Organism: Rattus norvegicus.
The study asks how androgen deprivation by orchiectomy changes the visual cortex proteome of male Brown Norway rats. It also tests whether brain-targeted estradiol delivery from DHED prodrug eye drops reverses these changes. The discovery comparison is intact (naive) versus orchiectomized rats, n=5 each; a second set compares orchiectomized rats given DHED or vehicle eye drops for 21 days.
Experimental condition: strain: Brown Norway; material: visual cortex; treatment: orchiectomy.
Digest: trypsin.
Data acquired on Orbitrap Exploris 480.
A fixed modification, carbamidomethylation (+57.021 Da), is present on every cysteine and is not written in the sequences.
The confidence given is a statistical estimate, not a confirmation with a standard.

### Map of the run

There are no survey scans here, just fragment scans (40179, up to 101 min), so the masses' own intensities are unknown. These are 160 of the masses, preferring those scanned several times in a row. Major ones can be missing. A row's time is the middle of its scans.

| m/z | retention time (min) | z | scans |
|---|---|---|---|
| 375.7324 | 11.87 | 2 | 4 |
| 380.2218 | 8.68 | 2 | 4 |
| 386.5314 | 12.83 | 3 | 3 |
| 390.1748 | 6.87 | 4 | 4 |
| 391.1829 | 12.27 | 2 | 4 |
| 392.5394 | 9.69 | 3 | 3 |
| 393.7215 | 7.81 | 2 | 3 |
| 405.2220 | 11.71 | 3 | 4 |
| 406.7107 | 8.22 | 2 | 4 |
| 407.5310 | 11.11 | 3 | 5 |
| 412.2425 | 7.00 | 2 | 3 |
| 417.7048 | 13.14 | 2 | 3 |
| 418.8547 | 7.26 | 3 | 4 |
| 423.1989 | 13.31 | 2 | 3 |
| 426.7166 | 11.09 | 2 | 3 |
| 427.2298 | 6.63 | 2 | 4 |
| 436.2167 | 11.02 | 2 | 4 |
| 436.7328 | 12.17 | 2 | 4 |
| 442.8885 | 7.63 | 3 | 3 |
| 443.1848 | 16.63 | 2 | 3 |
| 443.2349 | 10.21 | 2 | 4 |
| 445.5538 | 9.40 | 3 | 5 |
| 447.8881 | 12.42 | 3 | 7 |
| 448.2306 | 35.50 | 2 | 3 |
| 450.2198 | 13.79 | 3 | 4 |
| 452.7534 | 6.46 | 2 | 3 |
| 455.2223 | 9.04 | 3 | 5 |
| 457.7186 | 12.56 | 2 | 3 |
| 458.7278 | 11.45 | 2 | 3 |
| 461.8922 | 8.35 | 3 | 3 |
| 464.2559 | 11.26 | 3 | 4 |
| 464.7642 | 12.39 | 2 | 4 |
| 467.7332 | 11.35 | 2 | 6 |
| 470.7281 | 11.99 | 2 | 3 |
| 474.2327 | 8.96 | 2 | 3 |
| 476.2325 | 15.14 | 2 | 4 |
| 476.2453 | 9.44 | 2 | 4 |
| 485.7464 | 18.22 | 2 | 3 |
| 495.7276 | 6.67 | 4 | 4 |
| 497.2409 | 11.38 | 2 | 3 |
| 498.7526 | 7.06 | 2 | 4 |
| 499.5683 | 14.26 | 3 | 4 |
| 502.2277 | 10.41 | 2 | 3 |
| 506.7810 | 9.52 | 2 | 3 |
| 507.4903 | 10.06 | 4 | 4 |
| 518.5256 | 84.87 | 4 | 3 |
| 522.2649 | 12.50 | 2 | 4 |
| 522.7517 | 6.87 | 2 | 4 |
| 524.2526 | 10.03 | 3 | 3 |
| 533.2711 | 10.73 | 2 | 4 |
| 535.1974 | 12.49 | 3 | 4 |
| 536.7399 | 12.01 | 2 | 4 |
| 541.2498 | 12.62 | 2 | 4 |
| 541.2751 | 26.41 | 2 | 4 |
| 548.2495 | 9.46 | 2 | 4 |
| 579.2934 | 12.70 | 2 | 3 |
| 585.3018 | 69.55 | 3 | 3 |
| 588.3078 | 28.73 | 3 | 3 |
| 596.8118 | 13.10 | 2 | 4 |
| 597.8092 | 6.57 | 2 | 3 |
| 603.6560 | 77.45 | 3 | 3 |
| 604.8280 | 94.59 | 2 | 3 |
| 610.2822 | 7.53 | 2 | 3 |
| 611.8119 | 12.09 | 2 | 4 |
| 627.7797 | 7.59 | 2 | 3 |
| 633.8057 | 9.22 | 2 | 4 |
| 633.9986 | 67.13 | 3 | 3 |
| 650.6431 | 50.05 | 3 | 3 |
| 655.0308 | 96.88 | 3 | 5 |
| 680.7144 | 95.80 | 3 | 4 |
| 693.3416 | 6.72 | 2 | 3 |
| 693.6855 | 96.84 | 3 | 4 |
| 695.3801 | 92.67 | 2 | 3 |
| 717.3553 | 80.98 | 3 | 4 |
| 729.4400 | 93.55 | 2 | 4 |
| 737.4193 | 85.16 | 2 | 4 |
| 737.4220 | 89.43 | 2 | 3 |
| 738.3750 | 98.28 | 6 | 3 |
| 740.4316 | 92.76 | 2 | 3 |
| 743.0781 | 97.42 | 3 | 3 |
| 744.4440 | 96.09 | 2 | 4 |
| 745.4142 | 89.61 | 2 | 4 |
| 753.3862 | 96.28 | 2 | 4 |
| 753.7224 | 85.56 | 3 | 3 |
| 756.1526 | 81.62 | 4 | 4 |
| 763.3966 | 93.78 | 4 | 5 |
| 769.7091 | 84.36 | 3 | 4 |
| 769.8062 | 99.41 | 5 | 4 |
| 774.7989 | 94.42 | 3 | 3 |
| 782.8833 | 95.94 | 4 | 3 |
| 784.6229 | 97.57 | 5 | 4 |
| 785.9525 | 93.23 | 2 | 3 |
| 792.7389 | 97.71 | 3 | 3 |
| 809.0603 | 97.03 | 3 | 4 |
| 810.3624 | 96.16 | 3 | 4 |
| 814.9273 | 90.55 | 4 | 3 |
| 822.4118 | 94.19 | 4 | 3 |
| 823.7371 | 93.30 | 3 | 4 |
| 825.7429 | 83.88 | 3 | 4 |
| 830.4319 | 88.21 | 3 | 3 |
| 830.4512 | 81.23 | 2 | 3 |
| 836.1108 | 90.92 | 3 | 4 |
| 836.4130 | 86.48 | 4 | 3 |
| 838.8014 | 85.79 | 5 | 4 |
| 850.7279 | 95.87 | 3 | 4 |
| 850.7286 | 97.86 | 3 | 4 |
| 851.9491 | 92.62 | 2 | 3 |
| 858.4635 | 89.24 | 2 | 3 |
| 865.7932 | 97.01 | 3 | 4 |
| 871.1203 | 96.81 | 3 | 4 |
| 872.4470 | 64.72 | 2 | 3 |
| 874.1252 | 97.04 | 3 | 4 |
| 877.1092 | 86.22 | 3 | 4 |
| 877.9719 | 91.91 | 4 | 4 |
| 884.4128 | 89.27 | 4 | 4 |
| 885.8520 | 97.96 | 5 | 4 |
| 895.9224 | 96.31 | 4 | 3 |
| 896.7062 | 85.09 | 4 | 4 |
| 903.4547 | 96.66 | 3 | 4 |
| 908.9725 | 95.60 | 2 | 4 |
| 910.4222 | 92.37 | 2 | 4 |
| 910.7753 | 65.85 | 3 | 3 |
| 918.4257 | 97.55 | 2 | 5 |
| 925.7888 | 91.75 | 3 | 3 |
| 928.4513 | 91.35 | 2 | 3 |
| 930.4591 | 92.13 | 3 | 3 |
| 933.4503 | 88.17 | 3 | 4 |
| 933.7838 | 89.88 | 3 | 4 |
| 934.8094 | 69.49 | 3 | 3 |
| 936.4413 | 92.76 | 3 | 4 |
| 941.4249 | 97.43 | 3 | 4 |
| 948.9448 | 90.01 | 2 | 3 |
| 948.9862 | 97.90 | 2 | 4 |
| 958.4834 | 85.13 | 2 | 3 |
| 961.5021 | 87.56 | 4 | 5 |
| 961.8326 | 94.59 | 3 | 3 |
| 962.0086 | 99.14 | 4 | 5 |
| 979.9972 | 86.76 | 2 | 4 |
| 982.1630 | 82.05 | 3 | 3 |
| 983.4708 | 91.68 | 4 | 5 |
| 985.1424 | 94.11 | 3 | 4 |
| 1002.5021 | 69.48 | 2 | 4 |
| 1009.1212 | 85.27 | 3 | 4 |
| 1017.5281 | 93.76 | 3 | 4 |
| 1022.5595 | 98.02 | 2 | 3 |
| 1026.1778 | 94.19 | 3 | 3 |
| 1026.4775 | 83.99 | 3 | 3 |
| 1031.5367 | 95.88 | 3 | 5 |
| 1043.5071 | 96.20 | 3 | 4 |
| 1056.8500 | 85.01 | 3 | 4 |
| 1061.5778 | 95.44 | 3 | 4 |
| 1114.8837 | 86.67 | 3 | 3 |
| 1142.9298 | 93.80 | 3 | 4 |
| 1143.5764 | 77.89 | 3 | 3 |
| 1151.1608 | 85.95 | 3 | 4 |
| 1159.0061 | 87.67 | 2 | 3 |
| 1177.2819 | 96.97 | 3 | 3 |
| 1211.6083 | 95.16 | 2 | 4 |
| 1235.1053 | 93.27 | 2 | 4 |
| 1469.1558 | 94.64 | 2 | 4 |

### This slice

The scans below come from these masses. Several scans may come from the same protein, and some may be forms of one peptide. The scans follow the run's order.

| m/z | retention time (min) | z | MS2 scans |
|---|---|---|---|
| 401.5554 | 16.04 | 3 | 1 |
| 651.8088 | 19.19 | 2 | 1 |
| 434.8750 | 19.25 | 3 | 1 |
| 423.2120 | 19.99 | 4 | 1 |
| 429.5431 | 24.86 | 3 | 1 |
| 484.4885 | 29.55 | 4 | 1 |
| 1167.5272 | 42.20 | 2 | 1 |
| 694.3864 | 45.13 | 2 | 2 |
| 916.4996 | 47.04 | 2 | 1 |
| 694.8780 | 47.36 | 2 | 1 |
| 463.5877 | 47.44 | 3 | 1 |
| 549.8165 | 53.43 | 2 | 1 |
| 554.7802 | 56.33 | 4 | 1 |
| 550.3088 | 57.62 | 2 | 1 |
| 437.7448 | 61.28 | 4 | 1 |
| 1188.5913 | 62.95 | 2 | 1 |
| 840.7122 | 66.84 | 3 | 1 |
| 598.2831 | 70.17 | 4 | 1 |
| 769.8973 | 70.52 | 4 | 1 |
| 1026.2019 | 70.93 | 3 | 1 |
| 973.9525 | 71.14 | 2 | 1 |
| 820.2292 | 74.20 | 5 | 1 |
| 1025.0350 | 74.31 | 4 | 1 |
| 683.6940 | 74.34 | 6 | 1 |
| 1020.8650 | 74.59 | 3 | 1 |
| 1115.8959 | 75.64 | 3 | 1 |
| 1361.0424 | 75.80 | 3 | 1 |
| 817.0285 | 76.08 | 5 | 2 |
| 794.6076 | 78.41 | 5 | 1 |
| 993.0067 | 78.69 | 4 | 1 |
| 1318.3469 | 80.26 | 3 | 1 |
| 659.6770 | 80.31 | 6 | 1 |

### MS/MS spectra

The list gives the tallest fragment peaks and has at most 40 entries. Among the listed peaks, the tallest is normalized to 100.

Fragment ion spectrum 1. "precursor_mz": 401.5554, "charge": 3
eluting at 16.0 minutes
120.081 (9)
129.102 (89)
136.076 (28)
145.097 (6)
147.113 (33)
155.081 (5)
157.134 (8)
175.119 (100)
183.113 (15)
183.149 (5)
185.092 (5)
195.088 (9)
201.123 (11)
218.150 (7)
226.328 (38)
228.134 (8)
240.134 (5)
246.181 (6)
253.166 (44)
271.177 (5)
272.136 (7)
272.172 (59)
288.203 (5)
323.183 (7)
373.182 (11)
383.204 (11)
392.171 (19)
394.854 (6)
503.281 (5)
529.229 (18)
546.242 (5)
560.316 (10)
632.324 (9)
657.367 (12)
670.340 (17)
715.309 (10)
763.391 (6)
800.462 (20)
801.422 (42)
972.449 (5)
Putative peptide: HGKPISSSYVK
Probability: 0.99
Other possibilities: none
What each peak is:
- y1-H2O+, 129.102
- immonium Y, 136.076
- y1+, 147.113
- b2+, 195.088
- y2+, 246.181
- b3+, 323.183
- y6+, 670.340

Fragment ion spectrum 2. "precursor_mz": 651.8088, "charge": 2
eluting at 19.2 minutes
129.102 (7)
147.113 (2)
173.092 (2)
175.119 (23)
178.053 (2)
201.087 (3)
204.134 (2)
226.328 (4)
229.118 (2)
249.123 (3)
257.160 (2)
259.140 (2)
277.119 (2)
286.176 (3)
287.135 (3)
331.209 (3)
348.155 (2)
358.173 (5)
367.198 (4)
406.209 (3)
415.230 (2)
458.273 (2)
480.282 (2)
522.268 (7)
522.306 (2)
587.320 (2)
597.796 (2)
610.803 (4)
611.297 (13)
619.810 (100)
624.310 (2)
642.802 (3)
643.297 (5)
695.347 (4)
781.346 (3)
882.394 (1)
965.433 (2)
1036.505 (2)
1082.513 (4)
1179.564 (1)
Putative peptide: RSYASSETM(+15.99)VR
Probability: 0.90
Other possibilities: none
What each peak is:
- y1+, 175.119
- y2-NH3+, 257.160
- y4-CH4SO+, 458.273
- y4+, 522.268
- prec-CH4SO++, 619.810
- prec-H2O++, 642.802
- prec-NH3++, 643.297
- b7+, 781.346
- b8+, 882.394
- b9-CH4SO+, 965.433
- y10-CH4SO+, 1082.513

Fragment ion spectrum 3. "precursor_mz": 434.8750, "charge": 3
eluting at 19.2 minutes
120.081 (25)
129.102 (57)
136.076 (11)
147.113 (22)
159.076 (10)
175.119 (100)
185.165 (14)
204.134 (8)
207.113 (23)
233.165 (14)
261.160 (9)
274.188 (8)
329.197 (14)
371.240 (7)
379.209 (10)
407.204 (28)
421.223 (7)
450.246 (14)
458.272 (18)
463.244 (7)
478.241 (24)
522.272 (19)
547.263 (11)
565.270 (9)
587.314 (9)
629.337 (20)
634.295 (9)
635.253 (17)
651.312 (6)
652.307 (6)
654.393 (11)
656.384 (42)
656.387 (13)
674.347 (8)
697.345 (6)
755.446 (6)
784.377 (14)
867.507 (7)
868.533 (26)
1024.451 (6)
Putative peptide: RSYASSETM(+15.99)VR
Probability: 0.99
Other possibilities: none
What each peak is:
- immonium Y, 136.076
- y1+, 175.119
- y2+, 274.188
- a3+, 379.209
- b3+, 407.204
- y3+, 421.223
- a4+, 450.246
- y4-CH4SO+, 458.272
- b4+, 478.241
- y4+, 522.272
- b5-H2O+, 547.263
- b5+, 565.270
- y5-CH4SO+, 587.314
- b6-H2O+, 634.295
- y5+, 651.312
- b6+, 652.307
- y6-CH4SO+, 674.347

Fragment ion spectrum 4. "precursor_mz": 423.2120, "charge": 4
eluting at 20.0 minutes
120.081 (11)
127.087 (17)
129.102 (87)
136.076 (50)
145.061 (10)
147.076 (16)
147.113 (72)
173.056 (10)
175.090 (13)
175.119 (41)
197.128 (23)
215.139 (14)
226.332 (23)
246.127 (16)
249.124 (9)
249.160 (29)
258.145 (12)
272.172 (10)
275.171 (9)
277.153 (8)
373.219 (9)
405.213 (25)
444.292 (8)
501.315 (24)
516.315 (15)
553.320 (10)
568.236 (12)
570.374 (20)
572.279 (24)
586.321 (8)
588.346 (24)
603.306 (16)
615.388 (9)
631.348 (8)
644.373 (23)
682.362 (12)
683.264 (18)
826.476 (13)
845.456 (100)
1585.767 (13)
Putative peptide: SQERPCHLELHQR
Probability: 0.90
Other possibilities: none
What each peak is:
- y1+, 175.119
- y4+, 553.320
- y5+, 682.362
- y12-NH3+, 1585.767

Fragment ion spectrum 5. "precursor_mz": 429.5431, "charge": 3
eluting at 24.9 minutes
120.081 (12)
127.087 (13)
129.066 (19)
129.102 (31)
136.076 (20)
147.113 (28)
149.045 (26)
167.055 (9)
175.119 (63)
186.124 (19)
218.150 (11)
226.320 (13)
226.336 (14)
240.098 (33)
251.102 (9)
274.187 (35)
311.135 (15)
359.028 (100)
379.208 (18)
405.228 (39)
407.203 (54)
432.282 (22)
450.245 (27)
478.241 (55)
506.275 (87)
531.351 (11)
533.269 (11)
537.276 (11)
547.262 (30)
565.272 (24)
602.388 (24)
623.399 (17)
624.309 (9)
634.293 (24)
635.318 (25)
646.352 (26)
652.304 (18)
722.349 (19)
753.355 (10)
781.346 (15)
Against scan 2, this peptide measures about 16.00 Da lighter. Recurring here: that scan's b7+ and y1+. Moved by the same mass: that scan's y4+ to 506.275.
Putative peptide: RSYASSETMVR
Probability: 0.99
Other possibilities: none
What each peak is:
- immonium Y, 136.076
- y1+, 175.119
- internal-SY, 251.102
- y2+, 274.187
- a3+, 379.208
- y3+, 405.228
- b3+, 407.203
- a4+, 450.245
- b4+, 478.241
- y4+, 506.275
- a5+, 537.276
- b5-H2O+, 547.262
- b5+, 565.272
- a6+, 624.309
- b6-H2O+, 634.293
- y5+, 635.318
- b6+, 652.304
- y6+, 722.349
- a7+, 753.355
- b7+, 781.346

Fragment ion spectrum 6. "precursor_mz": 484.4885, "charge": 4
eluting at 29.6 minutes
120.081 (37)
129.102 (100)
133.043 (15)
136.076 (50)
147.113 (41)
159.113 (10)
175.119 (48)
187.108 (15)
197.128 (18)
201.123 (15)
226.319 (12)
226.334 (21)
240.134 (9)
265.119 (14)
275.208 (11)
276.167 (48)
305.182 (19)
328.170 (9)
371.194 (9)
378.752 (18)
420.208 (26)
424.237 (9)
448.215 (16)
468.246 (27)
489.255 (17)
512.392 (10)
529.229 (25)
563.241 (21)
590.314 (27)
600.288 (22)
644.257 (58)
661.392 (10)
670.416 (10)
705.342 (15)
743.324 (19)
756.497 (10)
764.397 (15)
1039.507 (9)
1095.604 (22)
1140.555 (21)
Putative peptide: EVAHGLQQHGTLTDGDTR
Probability: 0.60
Other possibilities: none
What each peak is:
- y1+, 175.119
- a2+, 201.123
- y2+, 276.167
- y4+, 448.215
- y5+, 563.241
- b10-H2O+, 1039.507
- b11-H2O+, 1140.555

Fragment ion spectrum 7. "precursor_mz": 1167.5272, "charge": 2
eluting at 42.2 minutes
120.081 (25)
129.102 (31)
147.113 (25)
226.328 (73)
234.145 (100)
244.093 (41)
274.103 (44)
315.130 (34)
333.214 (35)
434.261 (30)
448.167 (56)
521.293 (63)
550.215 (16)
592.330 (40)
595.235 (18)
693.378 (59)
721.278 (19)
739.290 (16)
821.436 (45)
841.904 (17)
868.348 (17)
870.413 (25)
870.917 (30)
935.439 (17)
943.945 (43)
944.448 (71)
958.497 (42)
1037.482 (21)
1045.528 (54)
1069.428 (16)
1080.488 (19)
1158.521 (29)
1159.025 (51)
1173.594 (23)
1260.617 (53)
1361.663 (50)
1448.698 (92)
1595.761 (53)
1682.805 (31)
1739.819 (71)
Putative peptide: SSSADFGSFSTSQSHQTASTVSK
Probability: 0.99
Other possibilities: none
What each peak is:
- immonium F, 120.081
- y1-H2O+, 129.102
- y1+, 147.113
- y2+, 234.145
- b3-H2O+, 244.093
- internal-SAD, 274.103
- b4-H2O+, 315.130
- y3+, 333.214
- y4+, 434.261
- b5+, 448.167
- y5+, 521.293
- y6+, 592.330
- b6+, 595.235
- y7+, 693.378
- b8-H2O+, 721.278
- b8+, 739.290
- y8+, 821.436
- y16++, 841.904
- b9-H2O+, 868.348
- y17++, 870.413
- y17++ isotope, 870.917
- y18-NH3++, 935.439
- y18++, 943.945
- y18++ isotope, 944.448
- y9+, 958.497
- y10+, 1045.528
- y21++, 1080.488
- prec-H2O++, 1158.521
- prec-NH3++, 1159.025
- y11+, 1173.594
- y12+, 1260.617
- y13+, 1361.663
- y14+, 1448.698
- y15+, 1595.761
- y16+, 1682.805
- y17+, 1739.819

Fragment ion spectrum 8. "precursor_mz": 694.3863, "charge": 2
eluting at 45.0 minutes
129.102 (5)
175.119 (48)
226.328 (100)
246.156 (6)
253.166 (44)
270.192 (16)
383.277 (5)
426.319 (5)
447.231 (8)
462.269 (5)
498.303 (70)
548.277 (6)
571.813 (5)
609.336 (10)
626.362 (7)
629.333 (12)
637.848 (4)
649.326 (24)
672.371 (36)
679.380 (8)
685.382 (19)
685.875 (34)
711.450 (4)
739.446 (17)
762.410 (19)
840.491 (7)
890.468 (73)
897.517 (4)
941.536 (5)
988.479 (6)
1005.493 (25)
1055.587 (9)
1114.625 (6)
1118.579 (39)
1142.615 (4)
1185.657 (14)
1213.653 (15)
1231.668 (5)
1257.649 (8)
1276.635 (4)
Putative peptide: LRLDQLTTNSAR
Probability: 0.99
Other possibilities: none
What each peak is:
- y1+, 175.119
- y2+, 246.156
- b2-NH3+, 253.166
- b2+, 270.192
- b3+, 383.277
- y4+, 447.231
- b8-H2O++, 462.269
- b4+, 498.303
- y5+, 548.277
- b10++, 571.813
- b5-NH3+, 609.336
- b5+, 626.362
- y11-NH3++, 629.333
- y11++, 637.848
- y6+, 649.326
- prec-H2O++, 685.382
- prec-NH3++, 685.875
- a6+, 711.450
- b6+, 739.446
- y7+, 762.410
- b7+, 840.491
- y8+, 890.468
- b8+, 941.536
- y9+, 1005.493
- b9+, 1055.587
- a10+, 1114.625
- y10+, 1118.579
- b10+, 1142.615
- a11+, 1185.657
- b11+, 1213.653
- y11-NH3+, 1257.649

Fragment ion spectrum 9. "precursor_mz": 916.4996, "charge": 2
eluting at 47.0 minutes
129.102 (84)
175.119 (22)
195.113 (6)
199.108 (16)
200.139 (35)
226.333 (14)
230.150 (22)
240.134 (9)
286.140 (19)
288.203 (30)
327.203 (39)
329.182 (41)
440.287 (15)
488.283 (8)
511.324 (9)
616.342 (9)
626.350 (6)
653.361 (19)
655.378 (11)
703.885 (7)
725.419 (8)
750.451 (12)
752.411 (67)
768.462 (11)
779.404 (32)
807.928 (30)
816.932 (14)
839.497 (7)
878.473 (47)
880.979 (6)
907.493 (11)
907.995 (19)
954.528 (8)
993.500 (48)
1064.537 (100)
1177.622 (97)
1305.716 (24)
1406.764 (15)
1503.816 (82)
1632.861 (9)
Putative peptide: AKEPTKLADVYQAELR
Probability: 0.99
Other possibilities: none
What each peak is:
- y1+, 175.119
- internal-PT, 199.108
- b2+, 200.139
- internal-TK, 230.150
- internal-ADV, 286.140
- y2+, 288.203
- internal-PTK, 327.203
- b3+, 329.182
- internal-PTKL, 440.287
- y4+, 488.283
- internal-PTKLA, 511.324
- y5+, 616.342
- internal-PTKLAD, 626.350
- y11++, 653.361
- b6+, 655.378
- y12++, 703.885
- b7-H2O+, 750.451
- y13++, 752.411
- b7+, 768.462
- y6+, 779.404
- y14-H2O++, 807.928
- y14++, 816.932
- b8+, 839.497
- y7+, 878.473
- y15++, 880.979
- prec-H2O++, 907.493
- prec-NH3++, 907.995
- b9+, 954.528
- y8+, 993.500
- y9+, 1064.537
- y10+, 1177.622
- y11+, 1305.716
- y12+, 1406.764
- y13+, 1503.816
- y14+, 1632.861

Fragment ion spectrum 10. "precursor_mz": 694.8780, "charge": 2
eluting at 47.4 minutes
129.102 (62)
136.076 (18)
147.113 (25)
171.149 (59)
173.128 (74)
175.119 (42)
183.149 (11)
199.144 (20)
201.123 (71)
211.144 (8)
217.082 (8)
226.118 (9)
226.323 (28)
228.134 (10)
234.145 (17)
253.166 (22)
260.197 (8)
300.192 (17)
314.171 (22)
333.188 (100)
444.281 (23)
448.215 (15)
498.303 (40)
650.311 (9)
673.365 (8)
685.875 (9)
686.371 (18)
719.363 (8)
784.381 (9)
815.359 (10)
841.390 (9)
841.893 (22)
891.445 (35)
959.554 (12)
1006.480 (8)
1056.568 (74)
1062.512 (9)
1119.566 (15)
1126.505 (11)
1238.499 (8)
Against scan 8, this peptide measures about 0.98 Da heavier. Recurring here: that scan's b4+ and y1+. Shifted by that mass: scan 8's b9+ to 1056.568, y4+ to 448.215, y6+ to 650.311, y8+ to 891.445, y9+ to 1006.480.
Putative peptide: LRLDQLTTN(+0.98)SAR
Probability: 0.99
Other possibilities: none
What each peak is:
- y1+, 175.119
- b2-NH3+, 253.166
- y3+, 333.188
- y4+, 448.215
- b4+, 498.303
- y6+, 650.311
- prec-H2O++, 685.875
- prec-NH3++, 686.371
- y8+, 891.445
- y9+, 1006.480
- b9+, 1056.568
- y10+, 1119.566

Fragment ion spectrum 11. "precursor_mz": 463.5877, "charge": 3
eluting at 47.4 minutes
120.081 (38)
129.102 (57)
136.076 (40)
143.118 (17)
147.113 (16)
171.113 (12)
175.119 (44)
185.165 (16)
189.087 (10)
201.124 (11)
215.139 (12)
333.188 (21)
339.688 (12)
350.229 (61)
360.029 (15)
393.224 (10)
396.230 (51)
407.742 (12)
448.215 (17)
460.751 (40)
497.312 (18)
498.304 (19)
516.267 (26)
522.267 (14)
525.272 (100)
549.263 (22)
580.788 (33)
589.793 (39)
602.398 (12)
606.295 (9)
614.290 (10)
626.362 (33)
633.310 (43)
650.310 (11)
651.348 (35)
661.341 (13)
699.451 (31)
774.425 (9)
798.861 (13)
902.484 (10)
Same neutral mass as scan 10, in a different charge state and at about the same time. The peaks in common include that scan's b4+, y1+, y3+, y4+ and y6+.
Putative peptide: LRLDQLTTN(+0.98)SAR
Probability: 0.99
Other possibilities: none
What each peak is:
- y1+, 175.119
- y3+, 333.188
- y4+, 448.215
- b4+, 498.304
- y5+, 549.263
- b5+, 626.362
- y6+, 650.310

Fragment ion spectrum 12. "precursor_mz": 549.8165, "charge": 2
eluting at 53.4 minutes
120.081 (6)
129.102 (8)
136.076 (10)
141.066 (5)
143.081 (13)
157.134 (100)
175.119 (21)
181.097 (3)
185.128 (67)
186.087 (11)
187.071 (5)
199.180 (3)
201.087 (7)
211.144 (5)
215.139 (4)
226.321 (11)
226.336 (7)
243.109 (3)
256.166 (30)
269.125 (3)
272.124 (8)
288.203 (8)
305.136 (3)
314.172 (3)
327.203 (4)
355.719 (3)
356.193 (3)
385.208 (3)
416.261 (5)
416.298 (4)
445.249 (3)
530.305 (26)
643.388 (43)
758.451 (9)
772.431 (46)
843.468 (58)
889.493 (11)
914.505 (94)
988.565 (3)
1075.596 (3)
Putative peptide: ALAAELNQLR
Probability: 0.99
Other possibilities: none
What each peak is:
- internal-AA, 143.081
- a2+, 157.134
- y1+, 175.119
- b2+, 185.128
- internal-AE, 201.087
- internal-NQ, 243.109
- b3+, 256.166
- internal-AAE, 272.124
- y2+, 288.203
- internal-AEL, 314.172
- b4+, 327.203
- internal-LNQ, 356.193
- internal-LAAE, 385.208
- y3+, 416.261
- y4+, 530.305
- y5+, 643.388
- y6+, 772.431
- y7+, 843.468
- y8+, 914.505
Probably mixed in: ANAGEESVMNLDKLR [z=3] - b2+ 186.087, y3+ 416.298, y6+ 758.451, y7+ 889.493, y8+ 988.565, y9+ 1075.596

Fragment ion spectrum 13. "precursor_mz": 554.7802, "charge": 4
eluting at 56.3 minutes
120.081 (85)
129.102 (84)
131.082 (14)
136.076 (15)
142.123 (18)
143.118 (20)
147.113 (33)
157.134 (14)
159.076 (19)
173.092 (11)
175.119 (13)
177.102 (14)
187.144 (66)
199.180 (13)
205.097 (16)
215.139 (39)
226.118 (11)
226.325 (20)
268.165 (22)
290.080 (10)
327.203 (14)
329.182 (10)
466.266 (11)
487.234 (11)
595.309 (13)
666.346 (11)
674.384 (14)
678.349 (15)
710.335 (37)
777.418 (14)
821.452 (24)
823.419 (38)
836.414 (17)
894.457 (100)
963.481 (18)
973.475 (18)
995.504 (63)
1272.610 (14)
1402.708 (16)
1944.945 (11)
Putative peptide: TGISEGHTVYVVHDGFEGLAK
Probability: 0.90
Other possibilities: none
What each peak is:
- immonium F, 120.081
- y1-H2O+, 129.102
- a2+, 131.082
- immonium Y, 136.076
- y1+, 147.113
- b2+, 159.076
- y8+, 836.414
- y9+, 973.475
- y18+, 1944.945
Probably mixed in: ITALDEFATK [z=2] - b2+ 215.139, y4+ 466.266, y5+ 595.309, y6+ 710.335, y7+ 823.419, y8+ 894.457, y9+ 995.504

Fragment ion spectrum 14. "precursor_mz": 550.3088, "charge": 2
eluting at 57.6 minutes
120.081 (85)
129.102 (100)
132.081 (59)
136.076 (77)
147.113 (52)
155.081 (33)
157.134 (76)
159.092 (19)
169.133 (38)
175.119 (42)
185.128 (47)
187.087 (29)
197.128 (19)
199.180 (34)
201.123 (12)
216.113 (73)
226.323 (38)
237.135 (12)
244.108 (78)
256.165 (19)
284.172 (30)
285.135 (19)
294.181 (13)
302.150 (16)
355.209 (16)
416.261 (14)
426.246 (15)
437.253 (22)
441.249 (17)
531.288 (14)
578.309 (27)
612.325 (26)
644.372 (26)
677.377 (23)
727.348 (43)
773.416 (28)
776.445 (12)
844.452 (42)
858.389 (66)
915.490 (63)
Compared with scan 12, this peptide measures about 0.98 Da heavier. Shared peaks include scan 12's b2+, b3+, y1+ and y3+. Shifted by that mass: scan 12's y4+ to 531.288, y5+ to 644.372, y6+ to 773.416, y7+ to 844.452, y8+ to 915.490.
Putative peptide: ALAAELN(+0.98)QLR
Probability: 0.98
Other possibilities: none
What each peak is:
- a2+, 157.134
- y1+, 175.119
- b2+, 185.128
- b3+, 256.165
- y3+, 416.261
- y4+, 531.288
- y5+, 644.372
- y6+, 773.416
- y7+, 844.452
- y8+, 915.490

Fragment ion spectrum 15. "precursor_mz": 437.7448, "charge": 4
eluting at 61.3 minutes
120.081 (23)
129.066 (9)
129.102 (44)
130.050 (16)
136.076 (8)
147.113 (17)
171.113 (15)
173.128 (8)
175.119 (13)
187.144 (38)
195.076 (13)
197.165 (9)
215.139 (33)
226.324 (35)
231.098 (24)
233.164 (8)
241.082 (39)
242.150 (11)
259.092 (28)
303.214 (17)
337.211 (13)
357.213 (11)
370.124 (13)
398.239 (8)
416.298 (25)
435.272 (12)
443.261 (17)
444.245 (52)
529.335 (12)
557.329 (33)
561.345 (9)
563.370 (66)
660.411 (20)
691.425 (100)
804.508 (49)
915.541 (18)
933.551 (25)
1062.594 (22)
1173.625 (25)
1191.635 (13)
Putative peptide: KVESLEEEIQFLRK
Probability: 0.99
Other possibilities: none
What each peak is:
- immonium F, 120.081
- y1-H2O+, 129.102
- y1+, 147.113
- internal-EE-CO, 231.098
- internal-EE-H2O, 241.082
- internal-IQ, 242.150
- internal-EE, 259.092
- y2+, 303.214
- b3+, 357.213
- y3+, 416.298
- b4+, 444.245
- a5+, 529.335
- b5+, 557.329
- y4+, 563.370
- y5+, 691.425
- y6+, 804.508
- y7-H2O+, 915.541
- y7+, 933.551
- y8+, 1062.594
- y9-H2O+, 1173.625
- y9+, 1191.635

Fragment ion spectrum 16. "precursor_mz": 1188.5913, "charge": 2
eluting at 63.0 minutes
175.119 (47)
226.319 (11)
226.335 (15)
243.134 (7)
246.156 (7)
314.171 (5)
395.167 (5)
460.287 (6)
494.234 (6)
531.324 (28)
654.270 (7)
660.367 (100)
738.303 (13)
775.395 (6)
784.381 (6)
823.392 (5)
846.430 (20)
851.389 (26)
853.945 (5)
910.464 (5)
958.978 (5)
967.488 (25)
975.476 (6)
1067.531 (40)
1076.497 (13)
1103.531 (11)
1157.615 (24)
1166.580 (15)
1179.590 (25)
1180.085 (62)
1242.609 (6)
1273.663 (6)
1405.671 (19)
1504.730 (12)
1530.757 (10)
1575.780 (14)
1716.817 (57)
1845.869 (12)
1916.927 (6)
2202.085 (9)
Putative peptide: LEAENNLAVYRQEADEATLAR
Probability: 0.99
Other possibilities: none
What each peak is:
- y1+, 175.119
- b2+, 243.134
- y2+, 246.156
- b3+, 314.171
- y4+, 460.287
- y5+, 531.324
- b6-NH3+, 654.270
- y6+, 660.367
- y7+, 775.395
- b7+, 784.381
- y8+, 846.430
- y16++, 910.464
- y17-NH3++, 958.978
- y17++, 967.488
- y9+, 975.476
- y19++, 1067.531
- y10+, 1103.531
- prec-H2O++, 1179.590
- prec-NH3++, 1180.085
- y11-NH3+, 1242.609
- b11+, 1273.663
- y12-NH3+, 1405.671
- y13-NH3+, 1504.730
- b13+, 1530.757
- y14-NH3+, 1575.780
- b15+, 1716.817
- b16+, 1845.869
- b20+, 2202.085

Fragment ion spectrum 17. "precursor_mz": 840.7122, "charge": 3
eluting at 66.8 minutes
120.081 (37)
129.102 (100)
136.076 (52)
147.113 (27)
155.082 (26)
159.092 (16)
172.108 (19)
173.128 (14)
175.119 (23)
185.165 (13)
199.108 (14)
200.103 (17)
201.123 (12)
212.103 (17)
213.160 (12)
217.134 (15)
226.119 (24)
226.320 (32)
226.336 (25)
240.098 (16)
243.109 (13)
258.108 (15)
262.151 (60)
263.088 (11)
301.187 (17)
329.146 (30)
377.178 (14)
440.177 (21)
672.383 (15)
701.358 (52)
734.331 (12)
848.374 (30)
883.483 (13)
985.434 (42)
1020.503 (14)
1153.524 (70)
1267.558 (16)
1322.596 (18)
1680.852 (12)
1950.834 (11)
Putative peptide: QAEQLFNQMYNPAHNIEDDSR
Probability: 0.99
Other possibilities: none
What each peak is:
- immonium F, 120.081
- immonium Y, 136.076
- a2+, 172.108
- y1+, 175.119
- b2+, 200.103
- internal-NP, 212.103
- internal-EQ-H2O, 240.098
- internal-NQ, 243.109
- internal-EQ, 258.108
- y2+, 262.151
- b3+, 329.146
- y3+, 377.178
- b4-NH3+, 440.177
- y6+, 734.331
- y7+, 848.374
- y8+, 985.434
- y10+, 1153.524
- y11+, 1267.558
- y16+, 1950.834

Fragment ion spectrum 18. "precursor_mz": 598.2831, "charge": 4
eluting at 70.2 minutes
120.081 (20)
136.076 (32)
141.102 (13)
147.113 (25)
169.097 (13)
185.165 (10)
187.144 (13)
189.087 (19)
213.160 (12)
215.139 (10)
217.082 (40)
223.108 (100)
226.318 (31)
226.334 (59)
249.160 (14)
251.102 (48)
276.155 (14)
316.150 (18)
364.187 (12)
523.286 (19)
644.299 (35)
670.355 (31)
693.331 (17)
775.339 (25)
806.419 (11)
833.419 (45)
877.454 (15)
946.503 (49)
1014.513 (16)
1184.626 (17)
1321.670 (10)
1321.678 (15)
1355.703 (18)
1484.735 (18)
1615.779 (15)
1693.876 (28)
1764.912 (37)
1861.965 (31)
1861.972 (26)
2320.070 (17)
Putative peptide: ASERAEMMELNDRFASYIEK
Probability: 0.90
Other possibilities: none
What each peak is:
- immonium F, 120.081
- immonium Y, 136.076
- y1+, 147.113
- y2+, 276.155
- internal-SYI, 364.187
- b6+, 644.299
- b7+, 775.339
- y11+, 1355.703
- y12+, 1484.735
- y13+, 1615.779
Probably mixed in: TDVLTPAGTTIHGLHALEQGGFR [z=4] - b2+ 217.082, b3+ 316.150, y6+ 693.331, y7+ 806.419, y8+ 877.454, y9+ 1014.513, y12+ 1321.678, y16+ 1693.876, y17+ 1764.912, y18+ 1861.965

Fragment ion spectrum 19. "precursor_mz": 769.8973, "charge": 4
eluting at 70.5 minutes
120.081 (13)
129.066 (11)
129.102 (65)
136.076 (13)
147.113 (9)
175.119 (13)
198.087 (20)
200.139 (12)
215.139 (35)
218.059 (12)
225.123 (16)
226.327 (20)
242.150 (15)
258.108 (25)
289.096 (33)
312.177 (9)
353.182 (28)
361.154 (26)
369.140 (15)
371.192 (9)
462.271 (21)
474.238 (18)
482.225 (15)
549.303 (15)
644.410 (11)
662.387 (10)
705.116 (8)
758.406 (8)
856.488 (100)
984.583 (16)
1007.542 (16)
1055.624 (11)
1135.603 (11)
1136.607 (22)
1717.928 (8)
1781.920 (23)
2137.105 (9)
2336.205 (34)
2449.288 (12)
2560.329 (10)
Putative peptide: ELQEQLAQQQVHVEM(+15.99)DVAKPDLTAALR
Probability: 0.90
Other possibilities: none
What each peak is:
- y1+, 175.119
- internal-AK, 200.139
- a2+, 215.139
- b2-H2O+, 225.123
- internal-LQ, 242.150
- internal-QE, 258.108
- b3-H2O+, 353.182
- b3+, 371.192
- b4-H2O+, 482.225
- y6+, 644.410
- y8+, 856.488
- y9+, 984.583
- y10+, 1055.624
- y16-CH4SO+, 1717.928
- y16+, 1781.920
- y19+, 2137.105
- y21+, 2336.205
- y22+, 2449.288
- y23-NH3+, 2560.329
Probably mixed in: GCALQCAILSPAFK [z=2] - y1+ 147.113, b2+ 218.059, b3+ 289.096, y4+ 462.271, y5+ 549.303, y6+ 662.387

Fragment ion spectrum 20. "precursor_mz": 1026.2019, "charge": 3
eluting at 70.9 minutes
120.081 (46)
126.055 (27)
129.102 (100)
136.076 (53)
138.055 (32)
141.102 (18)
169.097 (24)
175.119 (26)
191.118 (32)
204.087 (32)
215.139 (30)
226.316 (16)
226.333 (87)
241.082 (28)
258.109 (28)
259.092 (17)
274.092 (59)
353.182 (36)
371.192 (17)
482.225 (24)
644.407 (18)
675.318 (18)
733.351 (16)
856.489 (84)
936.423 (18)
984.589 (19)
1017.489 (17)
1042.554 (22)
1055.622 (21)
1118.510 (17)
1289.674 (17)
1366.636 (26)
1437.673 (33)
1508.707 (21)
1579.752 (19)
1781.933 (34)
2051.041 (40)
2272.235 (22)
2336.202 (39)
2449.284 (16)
The same neutral mass as scan 19, at another charge and at about the same time. Recurring here: that scan's y1+, y6+, y8+, y9+, y10+, y16+, y21+ and y22+.
Putative peptide: ELQEQLAQQQVHVEM(+15.99)DVAKPDLTAALR
Probability: 0.90
Other possibilities: none
What each peak is:
- y1+, 175.119
- a2+, 215.139
- b3-H2O+, 353.182
- b3+, 371.192
- b4-H2O+, 482.225
- y6+, 644.407
- y8+, 856.489
- y9+, 984.589
- y10+, 1055.622
- y16+, 1781.933
- y21+, 2336.202
- y22+, 2449.284
Probably mixed in: QTTAAAAATFSEQVGGGSGGAGR [z=2] - y9+ 675.318, y15+ 1366.636, y16+ 1437.673, y17+ 1508.707, y18+ 1579.752

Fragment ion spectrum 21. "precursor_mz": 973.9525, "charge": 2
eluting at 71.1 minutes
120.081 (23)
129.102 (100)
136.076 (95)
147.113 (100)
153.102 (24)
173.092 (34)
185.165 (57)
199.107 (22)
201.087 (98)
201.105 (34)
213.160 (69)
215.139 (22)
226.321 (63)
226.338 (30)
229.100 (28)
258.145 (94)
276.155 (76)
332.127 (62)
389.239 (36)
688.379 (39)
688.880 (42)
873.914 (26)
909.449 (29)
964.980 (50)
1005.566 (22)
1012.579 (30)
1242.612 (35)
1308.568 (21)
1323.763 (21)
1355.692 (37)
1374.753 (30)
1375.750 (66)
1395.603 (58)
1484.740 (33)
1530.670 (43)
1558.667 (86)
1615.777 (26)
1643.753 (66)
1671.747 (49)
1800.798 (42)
Against scan 18, this peptide measures about 443.21 Da lighter. Recurring here: that scan's y1+, y2+, y11+, y12+ and y13+. Moved by the same mass: that scan's b6+ to 201.087 (b2+ here), b7+ to 332.127 (b3+ here).
Putative peptide: AEMMELNDRFASYIEK
Probability: 0.99
Other possibilities: none
What each peak is:
- immonium F, 120.081
- y1-H2O+, 129.102
- immonium Y, 136.076
- y1+, 147.113
- a2+, 173.092
- b2+, 201.087
- y2-H2O+, 258.145
- y2+, 276.155
- b3+, 332.127
- y3+, 389.239
- y14++, 873.914
- y10+, 1242.612
- b11+, 1308.568
- y11+, 1355.692
- b12+, 1395.603
- y12+, 1484.740
- a13+, 1530.670
- b13+, 1558.667
- y13+, 1615.777
- a14+, 1643.753
- b14+, 1671.747
- b15+, 1800.798

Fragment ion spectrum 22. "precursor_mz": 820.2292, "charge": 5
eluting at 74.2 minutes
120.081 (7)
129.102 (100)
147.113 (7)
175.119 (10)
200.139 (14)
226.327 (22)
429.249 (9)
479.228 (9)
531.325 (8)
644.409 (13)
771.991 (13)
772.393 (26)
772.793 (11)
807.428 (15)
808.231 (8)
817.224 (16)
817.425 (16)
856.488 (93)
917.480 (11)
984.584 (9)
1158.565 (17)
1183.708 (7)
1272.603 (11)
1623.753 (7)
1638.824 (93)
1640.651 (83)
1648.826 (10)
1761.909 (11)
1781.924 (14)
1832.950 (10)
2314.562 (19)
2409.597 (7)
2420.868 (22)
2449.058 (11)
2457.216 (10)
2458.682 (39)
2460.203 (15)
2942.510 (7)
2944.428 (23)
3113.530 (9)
Compared with scan 20, this peptide measures about 1020.53 Da heavier. The peaks in common include scan 20's y1+, y6+, y8+, y9+ and y16+.
Putative peptide: KIHEEEVRELQEQLAQQQVHVEM(+15.99)DVAKPDLTAALR
Probability: 0.90
Other possibilities: none
What each peak is:
- y1+, 175.119
- y5+, 531.325
- y6+, 644.409
- y33^5, 771.991
- prec-CH4SO^5, 807.428
- y8+, 856.488
- y9+, 984.584
- b13+, 1648.826
- b14+, 1761.909
- y16+, 1781.924
- b15+, 1832.950
- b26+, 3113.530

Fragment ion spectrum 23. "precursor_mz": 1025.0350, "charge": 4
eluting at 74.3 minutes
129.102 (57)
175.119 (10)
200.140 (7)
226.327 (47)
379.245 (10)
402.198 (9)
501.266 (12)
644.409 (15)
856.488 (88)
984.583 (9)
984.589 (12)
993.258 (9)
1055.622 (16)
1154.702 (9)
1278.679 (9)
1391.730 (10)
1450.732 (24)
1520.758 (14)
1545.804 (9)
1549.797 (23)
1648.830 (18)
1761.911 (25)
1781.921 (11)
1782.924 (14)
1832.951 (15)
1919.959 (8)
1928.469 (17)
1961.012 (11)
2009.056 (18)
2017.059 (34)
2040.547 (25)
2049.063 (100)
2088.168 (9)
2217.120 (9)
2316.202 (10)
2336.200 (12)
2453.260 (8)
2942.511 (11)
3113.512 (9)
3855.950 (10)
Same neutral mass as scan 22, at another charge and at about the same time. Shared peaks include that scan's b14+, b15+, b26+, y1+, y6+, y8+, y9+ and y16+.
Putative peptide: KIHEEEVRELQEQLAQQQVHVEM(+15.99)DVAKPDLTAALR
Probability: 0.99
Other possibilities: none
What each peak is:
- y1+, 175.119
- internal-AK, 200.140
- b3+, 379.245
- y6+, 644.409
- y8+, 856.488
- y9+, 984.583
- y10+, 1055.622
- b11+, 1391.730
- b12+, 1520.758
- y14+, 1545.804
- b13+, 1648.830
- b14+, 1761.911
- y16+, 1781.921
- y16+ isotope, 1782.924
- b15+, 1832.951
- y33-NH3++, 1919.959
- y33++, 1928.469
- b16+, 1961.012
- y18+, 2009.056
- prec++, 2049.063
- b18+, 2217.120
- b19+, 2316.202
- y21+, 2336.200
- b20+, 2453.260
- b26+, 3113.512
- y33+, 3855.950

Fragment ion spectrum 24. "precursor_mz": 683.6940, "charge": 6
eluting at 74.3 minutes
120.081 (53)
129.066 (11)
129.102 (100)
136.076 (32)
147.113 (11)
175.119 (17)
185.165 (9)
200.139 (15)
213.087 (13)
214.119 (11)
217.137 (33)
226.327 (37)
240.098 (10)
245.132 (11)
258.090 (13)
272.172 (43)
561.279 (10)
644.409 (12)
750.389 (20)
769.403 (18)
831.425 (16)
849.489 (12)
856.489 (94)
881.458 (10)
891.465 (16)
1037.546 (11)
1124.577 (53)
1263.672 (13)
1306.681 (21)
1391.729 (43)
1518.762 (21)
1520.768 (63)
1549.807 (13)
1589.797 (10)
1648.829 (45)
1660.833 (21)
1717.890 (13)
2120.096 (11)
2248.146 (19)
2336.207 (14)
Same neutral mass as scan 23, at another charge and at about the same time. The peaks in common include scan 23's b11+, b12+, b13+, y1+, y6+, y8+ and y21+.
Putative peptide: KIHEEEVRELQEQLAQQQVHVEM(+15.99)DVAKPDLTAALR
Probability: 0.90
Other possibilities: none
What each peak is:
- y1+, 175.119
- internal-AK, 200.139
- internal-PD, 213.087
- y6+, 644.409
- y8+, 856.489
- b14++, 881.458
- y16++, 891.465
- y20-NH3++, 1124.577
- b10+, 1263.672
- b11+, 1391.729
- b12+, 1520.768
- b13+, 1648.829
- b28-H2O++, 1660.833
- y19-NH3+, 2120.096
- y20-NH3+, 2248.146
- y21+, 2336.207

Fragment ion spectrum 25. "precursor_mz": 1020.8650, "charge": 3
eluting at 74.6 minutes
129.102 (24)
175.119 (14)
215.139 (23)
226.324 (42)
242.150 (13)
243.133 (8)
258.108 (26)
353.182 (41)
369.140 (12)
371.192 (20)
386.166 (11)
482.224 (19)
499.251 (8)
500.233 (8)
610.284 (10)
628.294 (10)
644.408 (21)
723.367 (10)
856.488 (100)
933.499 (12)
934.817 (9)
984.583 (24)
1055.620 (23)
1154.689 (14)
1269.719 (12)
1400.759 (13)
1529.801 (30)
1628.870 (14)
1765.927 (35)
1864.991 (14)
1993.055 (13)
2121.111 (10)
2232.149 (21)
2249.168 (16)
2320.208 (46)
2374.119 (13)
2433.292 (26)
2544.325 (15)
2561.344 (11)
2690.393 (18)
Compared with scan 19, the neutral mass is about 15.99 Da lighter. Shared peaks include that scan's b3+, y1+, y6+, y8+, y9+ and y10+. Moved by the same mass: scan 19's y16+ to 1765.927, y19+ to 2121.111, y21+ to 2320.208, y22+ to 2433.292.
Putative peptide: ELQEQLAQQQVHVEMDVAKPDLTAALR
Probability: 0.99
Other possibilities: none
What each peak is:
- y1+, 175.119
- a2+, 215.139
- internal-LQ, 242.150
- b2+, 243.133
- internal-QE, 258.108
- b3-H2O+, 353.182
- b3+, 371.192
- internal-QEQ, 386.166
- b4-H2O+, 482.224
- internal-LQEQ, 499.251
- b4+, 500.233
- b5-H2O+, 610.284
- b5+, 628.294
- y6+, 644.408
- b6-H2O+, 723.367
- y8+, 856.488
- y9+, 984.583
- y10+, 1055.620
- y11+, 1154.689
- y12+, 1269.719
- y13+, 1400.759
- y14+, 1529.801
- y15+, 1628.870
- y16+, 1765.927
- y17+, 1864.991
- y18+, 1993.055
- y19+, 2121.111
- y20-NH3+, 2232.149
- y20+, 2249.168
- y21+, 2320.208
- y22+, 2433.292
- y23-NH3+, 2544.325
- y23+, 2561.344
- y24+, 2690.393

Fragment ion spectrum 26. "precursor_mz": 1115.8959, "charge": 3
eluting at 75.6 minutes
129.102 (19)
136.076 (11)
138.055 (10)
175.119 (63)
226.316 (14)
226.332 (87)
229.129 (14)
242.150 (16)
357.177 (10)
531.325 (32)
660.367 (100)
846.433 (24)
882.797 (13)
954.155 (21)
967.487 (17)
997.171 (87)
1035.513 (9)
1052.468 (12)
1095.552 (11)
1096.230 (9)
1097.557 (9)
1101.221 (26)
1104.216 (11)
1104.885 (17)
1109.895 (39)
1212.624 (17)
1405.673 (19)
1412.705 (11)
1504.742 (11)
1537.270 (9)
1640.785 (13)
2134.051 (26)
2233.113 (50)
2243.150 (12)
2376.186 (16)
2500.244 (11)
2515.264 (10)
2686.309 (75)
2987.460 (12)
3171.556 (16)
Relative to scan 16, the neutral mass is about 969.50 Da heavier. The peaks in common include scan 16's y1+, y5+, y6+, y8+ and y17++. Moved by the same mass: that scan's b2+ to 1212.624 (b10+ here), b11+ to 2243.150 (b19+ here), b13+ to 2500.244 (b21+ here), b15+ to 2686.309 (b23+ here), b20+ to 3171.556 (b28+ here).
Putative peptide: LQDETNLRLEAENNLAVYRQEADEATLAR
Probability: 0.90
Other possibilities: none
What each peak is:
- immonium Y, 136.076
- y1+, 175.119
- y2-NH3+, 229.129
- b2+, 242.150
- b3+, 357.177
- y5+, 531.325
- y6+, 660.367
- y8+, 846.433
- y17++, 967.487
- y26+++, 997.171
- b18-NH3++, 1035.513
- prec-H2O+++, 1109.895
- b10+, 1212.624
- y12-NH3+, 1405.673
- b12+, 1412.705
- y13-NH3+, 1504.742
- b14+, 1640.785
- y19+, 2134.051
- b19+, 2243.150
- y21+, 2376.186
- b21+, 2500.244
- y22-NH3+, 2515.264
- b23+, 2686.309
- b26+, 2987.460
- b28+, 3171.556

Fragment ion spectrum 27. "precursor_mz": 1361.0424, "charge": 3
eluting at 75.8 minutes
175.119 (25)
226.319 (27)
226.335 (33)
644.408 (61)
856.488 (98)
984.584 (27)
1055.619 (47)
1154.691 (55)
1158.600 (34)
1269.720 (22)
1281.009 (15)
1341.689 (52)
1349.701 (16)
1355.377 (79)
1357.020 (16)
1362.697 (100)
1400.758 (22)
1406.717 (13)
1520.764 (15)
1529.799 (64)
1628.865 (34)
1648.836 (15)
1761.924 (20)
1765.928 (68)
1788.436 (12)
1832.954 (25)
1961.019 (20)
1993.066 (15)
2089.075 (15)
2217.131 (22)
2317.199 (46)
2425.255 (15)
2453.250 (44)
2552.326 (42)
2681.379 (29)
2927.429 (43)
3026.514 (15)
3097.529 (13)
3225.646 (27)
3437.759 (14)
Relative to scan 22, the neutral mass is about 16.00 Da lighter. The peaks in common include scan 22's b13+, b14+, b15+, y1+, y6+, y8+ and y9+. Moved by the same mass: scan 22's b26+ to 3097.529, y16+ to 1765.928.
Putative peptide: KIHEEEVRELQEQLAQQQVHVEMDVAKPDLTAALR
Probability: 0.99
Other possibilities: none
What each peak is:
- y1+, 175.119
- y6+, 644.408
- y8+, 856.488
- y9+, 984.584
- y10+, 1055.619
- y11+, 1154.691
- b19++, 1158.600
- y12+, 1269.720
- prec-NH3+++, 1355.377
- y13+, 1400.758
- b23++, 1406.717
- b12+, 1520.764
- y14+, 1529.799
- y15+, 1628.865
- b13+, 1648.836
- b14+, 1761.924
- y16+, 1765.928
- b15+, 1832.954
- b16+, 1961.019
- y18+, 1993.066
- b17+, 2089.075
- b18+, 2217.131
- a20+, 2425.255
- b20+, 2453.250
- b21+, 2552.326
- b22+, 2681.379
- b24+, 2927.429
- b25+, 3026.514
- b26+, 3097.529
- b27+, 3225.646
- b29+, 3437.759

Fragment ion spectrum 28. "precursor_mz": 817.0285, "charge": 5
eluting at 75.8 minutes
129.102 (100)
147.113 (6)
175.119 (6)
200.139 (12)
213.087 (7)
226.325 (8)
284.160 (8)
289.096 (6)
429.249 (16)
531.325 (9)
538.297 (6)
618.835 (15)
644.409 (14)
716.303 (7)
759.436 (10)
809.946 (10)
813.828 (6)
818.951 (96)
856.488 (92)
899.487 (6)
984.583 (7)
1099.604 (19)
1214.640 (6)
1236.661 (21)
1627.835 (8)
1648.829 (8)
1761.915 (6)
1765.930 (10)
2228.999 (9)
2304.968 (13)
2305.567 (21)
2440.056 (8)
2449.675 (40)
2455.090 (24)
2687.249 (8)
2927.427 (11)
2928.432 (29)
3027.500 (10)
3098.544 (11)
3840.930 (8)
The same neutral mass as scan 27, in a different charge state and at about the same time. Recurring here: that scan's b13+, b14+, b24+, y1+, y6+, y8+, y9+ and y16+.
Putative peptide: KIHEEEVRELQEQLAQQQVHVEMDVAKPDLTAALR
Probability: 0.90
Other possibilities: none
What each peak is:
- y1+, 175.119
- y5+, 531.325
- y6+, 644.409
- y7+, 759.436
- y8+, 856.488
- y9+, 984.583
- b13+, 1648.829
- b14+, 1761.915
- y16+, 1765.930
- b24+, 2927.427
- b24+ isotope, 2928.432

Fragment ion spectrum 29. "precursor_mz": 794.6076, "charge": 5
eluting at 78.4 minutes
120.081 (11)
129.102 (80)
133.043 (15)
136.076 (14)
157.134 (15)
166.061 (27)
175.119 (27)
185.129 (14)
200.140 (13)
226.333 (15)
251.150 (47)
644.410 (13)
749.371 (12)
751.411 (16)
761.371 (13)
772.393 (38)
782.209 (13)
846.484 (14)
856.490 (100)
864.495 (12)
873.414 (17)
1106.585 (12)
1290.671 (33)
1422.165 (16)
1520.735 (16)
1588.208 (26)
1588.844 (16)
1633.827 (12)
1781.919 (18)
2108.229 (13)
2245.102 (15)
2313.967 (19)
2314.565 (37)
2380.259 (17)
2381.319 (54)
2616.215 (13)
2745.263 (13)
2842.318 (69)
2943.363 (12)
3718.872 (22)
Compared with scan 22, the neutral mass is about 128.11 Da lighter. Recurring here: scan 22's y1+, y6+, y8+ and y16+. Moved by the same mass: scan 22's b13+ to 1520.735 (b12+ here), b14+ to 1633.827 (b13+ here).
Putative peptide: IHEEEVRELQEQLAQQQVHVEM(+15.99)DVAKPDLTAALR
Probability: 0.60
Other possibilities: none
What each peak is:
- y1+, 175.119
- b2+, 251.150
- y6+, 644.410
- y8+, 856.490
- b12+, 1520.735
- b13+, 1633.827
- y16+, 1781.919
- y32+, 3718.872
Probably mixed in: ALGAHLTSICTPEEQDFVNDRYREYQWIGLNDR [z=5] - b2+ 185.129, b8+ 751.411, b9+ 864.495, y20+ 2616.215, y21+ 2745.263, y22+ 2842.318, y23+ 2943.363

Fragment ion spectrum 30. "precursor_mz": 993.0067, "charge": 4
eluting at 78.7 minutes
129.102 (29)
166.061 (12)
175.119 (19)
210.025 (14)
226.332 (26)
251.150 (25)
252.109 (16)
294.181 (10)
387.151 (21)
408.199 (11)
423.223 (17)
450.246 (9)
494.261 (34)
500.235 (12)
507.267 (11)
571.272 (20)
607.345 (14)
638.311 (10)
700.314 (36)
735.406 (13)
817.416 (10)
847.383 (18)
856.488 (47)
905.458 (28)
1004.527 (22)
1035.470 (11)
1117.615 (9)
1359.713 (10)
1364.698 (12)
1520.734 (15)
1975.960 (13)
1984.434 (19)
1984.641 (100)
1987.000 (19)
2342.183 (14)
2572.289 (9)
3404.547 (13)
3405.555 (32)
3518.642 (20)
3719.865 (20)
Against scan 22, the neutral mass is about 128.11 Da lighter. The peaks in common include scan 22's y1+ and y8+. Moved by the same mass: that scan's b13+ to 1520.734 (b12+ here).
Putative peptide: IHEEEVRELQEQLAQQQVHVEM(+15.99)DVAKPDLTAALR
Probability: 0.60
Other possibilities: none
What each peak is:
- y1+, 175.119
- b2+, 251.150
- b13++, 817.416
- y8+, 856.488
- b12+, 1520.734
Probably mixed in: NHGVVMPDANKENTLNQLVGAAFGAAGQR [z=3] - b2+ 252.109, b4+ 408.199, b5+ 507.267, b6+ 638.311, y10+ 905.458, y11+ 1004.527, b10+ 1035.470, y12+ 1117.615, y14+ 1359.713, b18+ 1975.960, y23+ 2342.183, y25+ 2572.289

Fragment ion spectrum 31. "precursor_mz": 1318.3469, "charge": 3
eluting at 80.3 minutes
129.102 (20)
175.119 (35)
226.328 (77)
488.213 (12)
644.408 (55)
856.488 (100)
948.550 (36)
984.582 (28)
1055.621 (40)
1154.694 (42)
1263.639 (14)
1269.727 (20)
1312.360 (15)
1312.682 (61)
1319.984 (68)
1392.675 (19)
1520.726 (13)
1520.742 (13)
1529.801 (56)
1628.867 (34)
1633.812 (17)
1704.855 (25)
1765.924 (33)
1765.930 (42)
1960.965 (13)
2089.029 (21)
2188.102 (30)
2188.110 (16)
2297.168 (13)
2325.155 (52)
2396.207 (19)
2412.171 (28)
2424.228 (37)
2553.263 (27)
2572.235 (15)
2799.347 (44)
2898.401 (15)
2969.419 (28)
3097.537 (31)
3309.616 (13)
Against scan 27, this peptide measures about 128.09 Da lighter. The peaks in common include scan 27's y8+, y9+, y10+, y11+, y12+, y14+, y15+ and y16+. Moved by the same mass: that scan's b12+ to 1392.675 (b11+ here), b13+ to 1520.742 (b12+ here), b14+ to 1633.812 (b13+ here), b15+ to 1704.855 (b14+ here), b17+ to 1960.965 (b16+ here).
Putative peptide: IHEEEVRELQEQLAQQQVHVEMDVAKPDLTAALR
Probability: 0.99
Other possibilities: none
What each peak is:
- y1+, 175.119
- y6+, 644.408
- y8+, 856.488
- y9+, 984.582
- y10+, 1055.621
- y11+, 1154.694
- b10+, 1263.639
- y12+, 1269.727
- b11+, 1392.675
- b12+, 1520.742
- y14+, 1529.801
- y15+, 1628.867
- b13+, 1633.812
- b14+, 1704.855
- y16+, 1765.924
- b16+, 1960.965
- b17+, 2089.029
- b18+, 2188.102
- a19+, 2297.168
- b19+, 2325.155
- b20+, 2424.228
- b21+, 2553.263
- b23+, 2799.347
- b24+, 2898.401
- b25+, 2969.419
- b26+, 3097.537
- b28+, 3309.616

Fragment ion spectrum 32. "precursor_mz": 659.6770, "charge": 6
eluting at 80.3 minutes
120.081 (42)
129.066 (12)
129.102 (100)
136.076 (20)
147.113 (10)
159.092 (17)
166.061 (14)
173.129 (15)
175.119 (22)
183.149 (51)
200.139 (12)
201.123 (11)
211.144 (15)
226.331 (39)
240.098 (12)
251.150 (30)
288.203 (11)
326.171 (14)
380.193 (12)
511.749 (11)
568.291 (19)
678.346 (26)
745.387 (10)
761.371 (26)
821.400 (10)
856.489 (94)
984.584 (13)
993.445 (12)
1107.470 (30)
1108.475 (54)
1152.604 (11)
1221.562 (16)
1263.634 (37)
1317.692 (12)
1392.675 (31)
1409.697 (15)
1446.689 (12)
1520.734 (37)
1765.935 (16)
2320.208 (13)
Same neutral mass as scan 31, in a different charge state and at about the same time. Shared peaks include that scan's b10+, b11+, b12+, y1+, y8+, y9+ and y16+.
Putative peptide: IHEEEVRELQEQLAQQQVHVEMDVAKPDLTAALR
Probability: 0.90
Other possibilities: none
What each peak is:
- y1+, 175.119
- b2+, 251.150
- y2+, 288.203
- internal-PDL, 326.171
- b3+, 380.193
- b8++, 511.749
- b9++, 568.291
- y8+, 856.489
- y9+, 984.584
- b10+, 1263.634
- b11+, 1392.675
- b12+, 1520.734
- y16+, 1765.935
- y21+, 2320.208

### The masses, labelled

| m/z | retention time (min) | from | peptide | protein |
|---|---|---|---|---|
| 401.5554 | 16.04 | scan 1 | HGKPISSSYVK | Pfkl |
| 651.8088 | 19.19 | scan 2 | RSYASSETM(+15.99)VR | Gfap |
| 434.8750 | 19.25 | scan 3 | RSYASSETM(+15.99)VR | Gfap |
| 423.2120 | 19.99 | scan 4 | SQERPCHLELHQR | Btbd8 |
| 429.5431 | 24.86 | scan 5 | RSYASSETMVR | Gfap |
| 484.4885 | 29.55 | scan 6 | EVAHGLQQHGTLTDGDTR (uncertain) | Btbd8, if the peptide is right |
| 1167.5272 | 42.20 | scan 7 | SSSADFGSFSTSQSHQTASTVSK | Agfg1 |
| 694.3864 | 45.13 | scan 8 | LRLDQLTTNSAR | Gfap |
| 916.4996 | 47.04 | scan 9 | AKEPTKLADVYQAELR | Gfap |
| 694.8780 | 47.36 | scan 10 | LRLDQLTTN(+0.98)SAR | Gfap |
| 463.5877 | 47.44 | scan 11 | LRLDQLTTN(+0.98)SAR | Gfap |
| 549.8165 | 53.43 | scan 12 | ALAAELNQLR | Gfap |
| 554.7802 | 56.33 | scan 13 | TGISEGHTVYVVHDGFEGLAK | Pfkl |
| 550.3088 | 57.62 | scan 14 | ALAAELN(+0.98)QLR | Gfap |
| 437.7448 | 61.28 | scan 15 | KVESLEEEIQFLRK | Gfap |
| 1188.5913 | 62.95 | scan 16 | LEAENNLAVYRQEADEATLAR | Gfap |
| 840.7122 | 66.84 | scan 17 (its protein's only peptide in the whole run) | QAEQLFNQMYNPAHNIEDDSR | Cmbp (rests on one peptide) |
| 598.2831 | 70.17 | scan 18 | ASERAEMMELNDRFASYIEK | Gfap |
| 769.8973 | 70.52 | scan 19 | ELQEQLAQQQVHVEM(+15.99)DVAKPDLTAALR | Gfap |
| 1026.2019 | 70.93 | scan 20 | ELQEQLAQQQVHVEM(+15.99)DVAKPDLTAALR | Gfap |
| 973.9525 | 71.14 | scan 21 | AEMMELNDRFASYIEK | Gfap |
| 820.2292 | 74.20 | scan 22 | KIHEEEVRELQEQLAQQQVHVEM(+15.99)DVAKPDLTAALR | Gfap |
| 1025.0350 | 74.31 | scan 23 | KIHEEEVRELQEQLAQQQVHVEM(+15.99)DVAKPDLTAALR | Gfap |
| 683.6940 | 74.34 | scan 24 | KIHEEEVRELQEQLAQQQVHVEM(+15.99)DVAKPDLTAALR | Gfap |
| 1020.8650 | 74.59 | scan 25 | ELQEQLAQQQVHVEMDVAKPDLTAALR | Gfap |
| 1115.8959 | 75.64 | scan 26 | LQDETNLRLEAENNLAVYRQEADEATLAR | Gfap |
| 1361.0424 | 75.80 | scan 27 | KIHEEEVRELQEQLAQQQVHVEMDVAKPDLTAALR | Gfap |
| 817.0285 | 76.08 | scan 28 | KIHEEEVRELQEQLAQQQVHVEMDVAKPDLTAALR | Gfap |
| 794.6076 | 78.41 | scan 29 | IHEEEVRELQEQLAQQQVHVEM(+15.99)DVAKPDLTAALR (uncertain) | Gfap, if the peptide is right |
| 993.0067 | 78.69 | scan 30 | IHEEEVRELQEQLAQQQVHVEM(+15.99)DVAKPDLTAALR (uncertain) | Gfap, if the peptide is right |
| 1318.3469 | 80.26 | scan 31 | IHEEEVRELQEQLAQQQVHVEMDVAKPDLTAALR | Gfap |
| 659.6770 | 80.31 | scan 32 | IHEEEVRELQEQLAQQQVHVEMDVAKPDLTAALR | Gfap |

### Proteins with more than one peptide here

- Scans 1 and 13: 2 peptides of ATP-dependent 6-phosphofructokinase, liver type (Pfkl, P30835). These scans cover residues 270-280 and 424-444 of its 780 residues.
- Scans 2, 3, 5, 8, 9, 10, 11, 12, 14, 15, 16, 18, 19, 20, 21, 22, 23, 24, 25, 26, 27, 28, 31 and 32: 12 peptides of Glial fibrillary acidic protein (Gfap, P47819). These scans cover residues 11-21, 65-84, 94-119, 123-134, 153-181 and 187-234 of its 430 residues. Scans 29 and 30 may belong here too.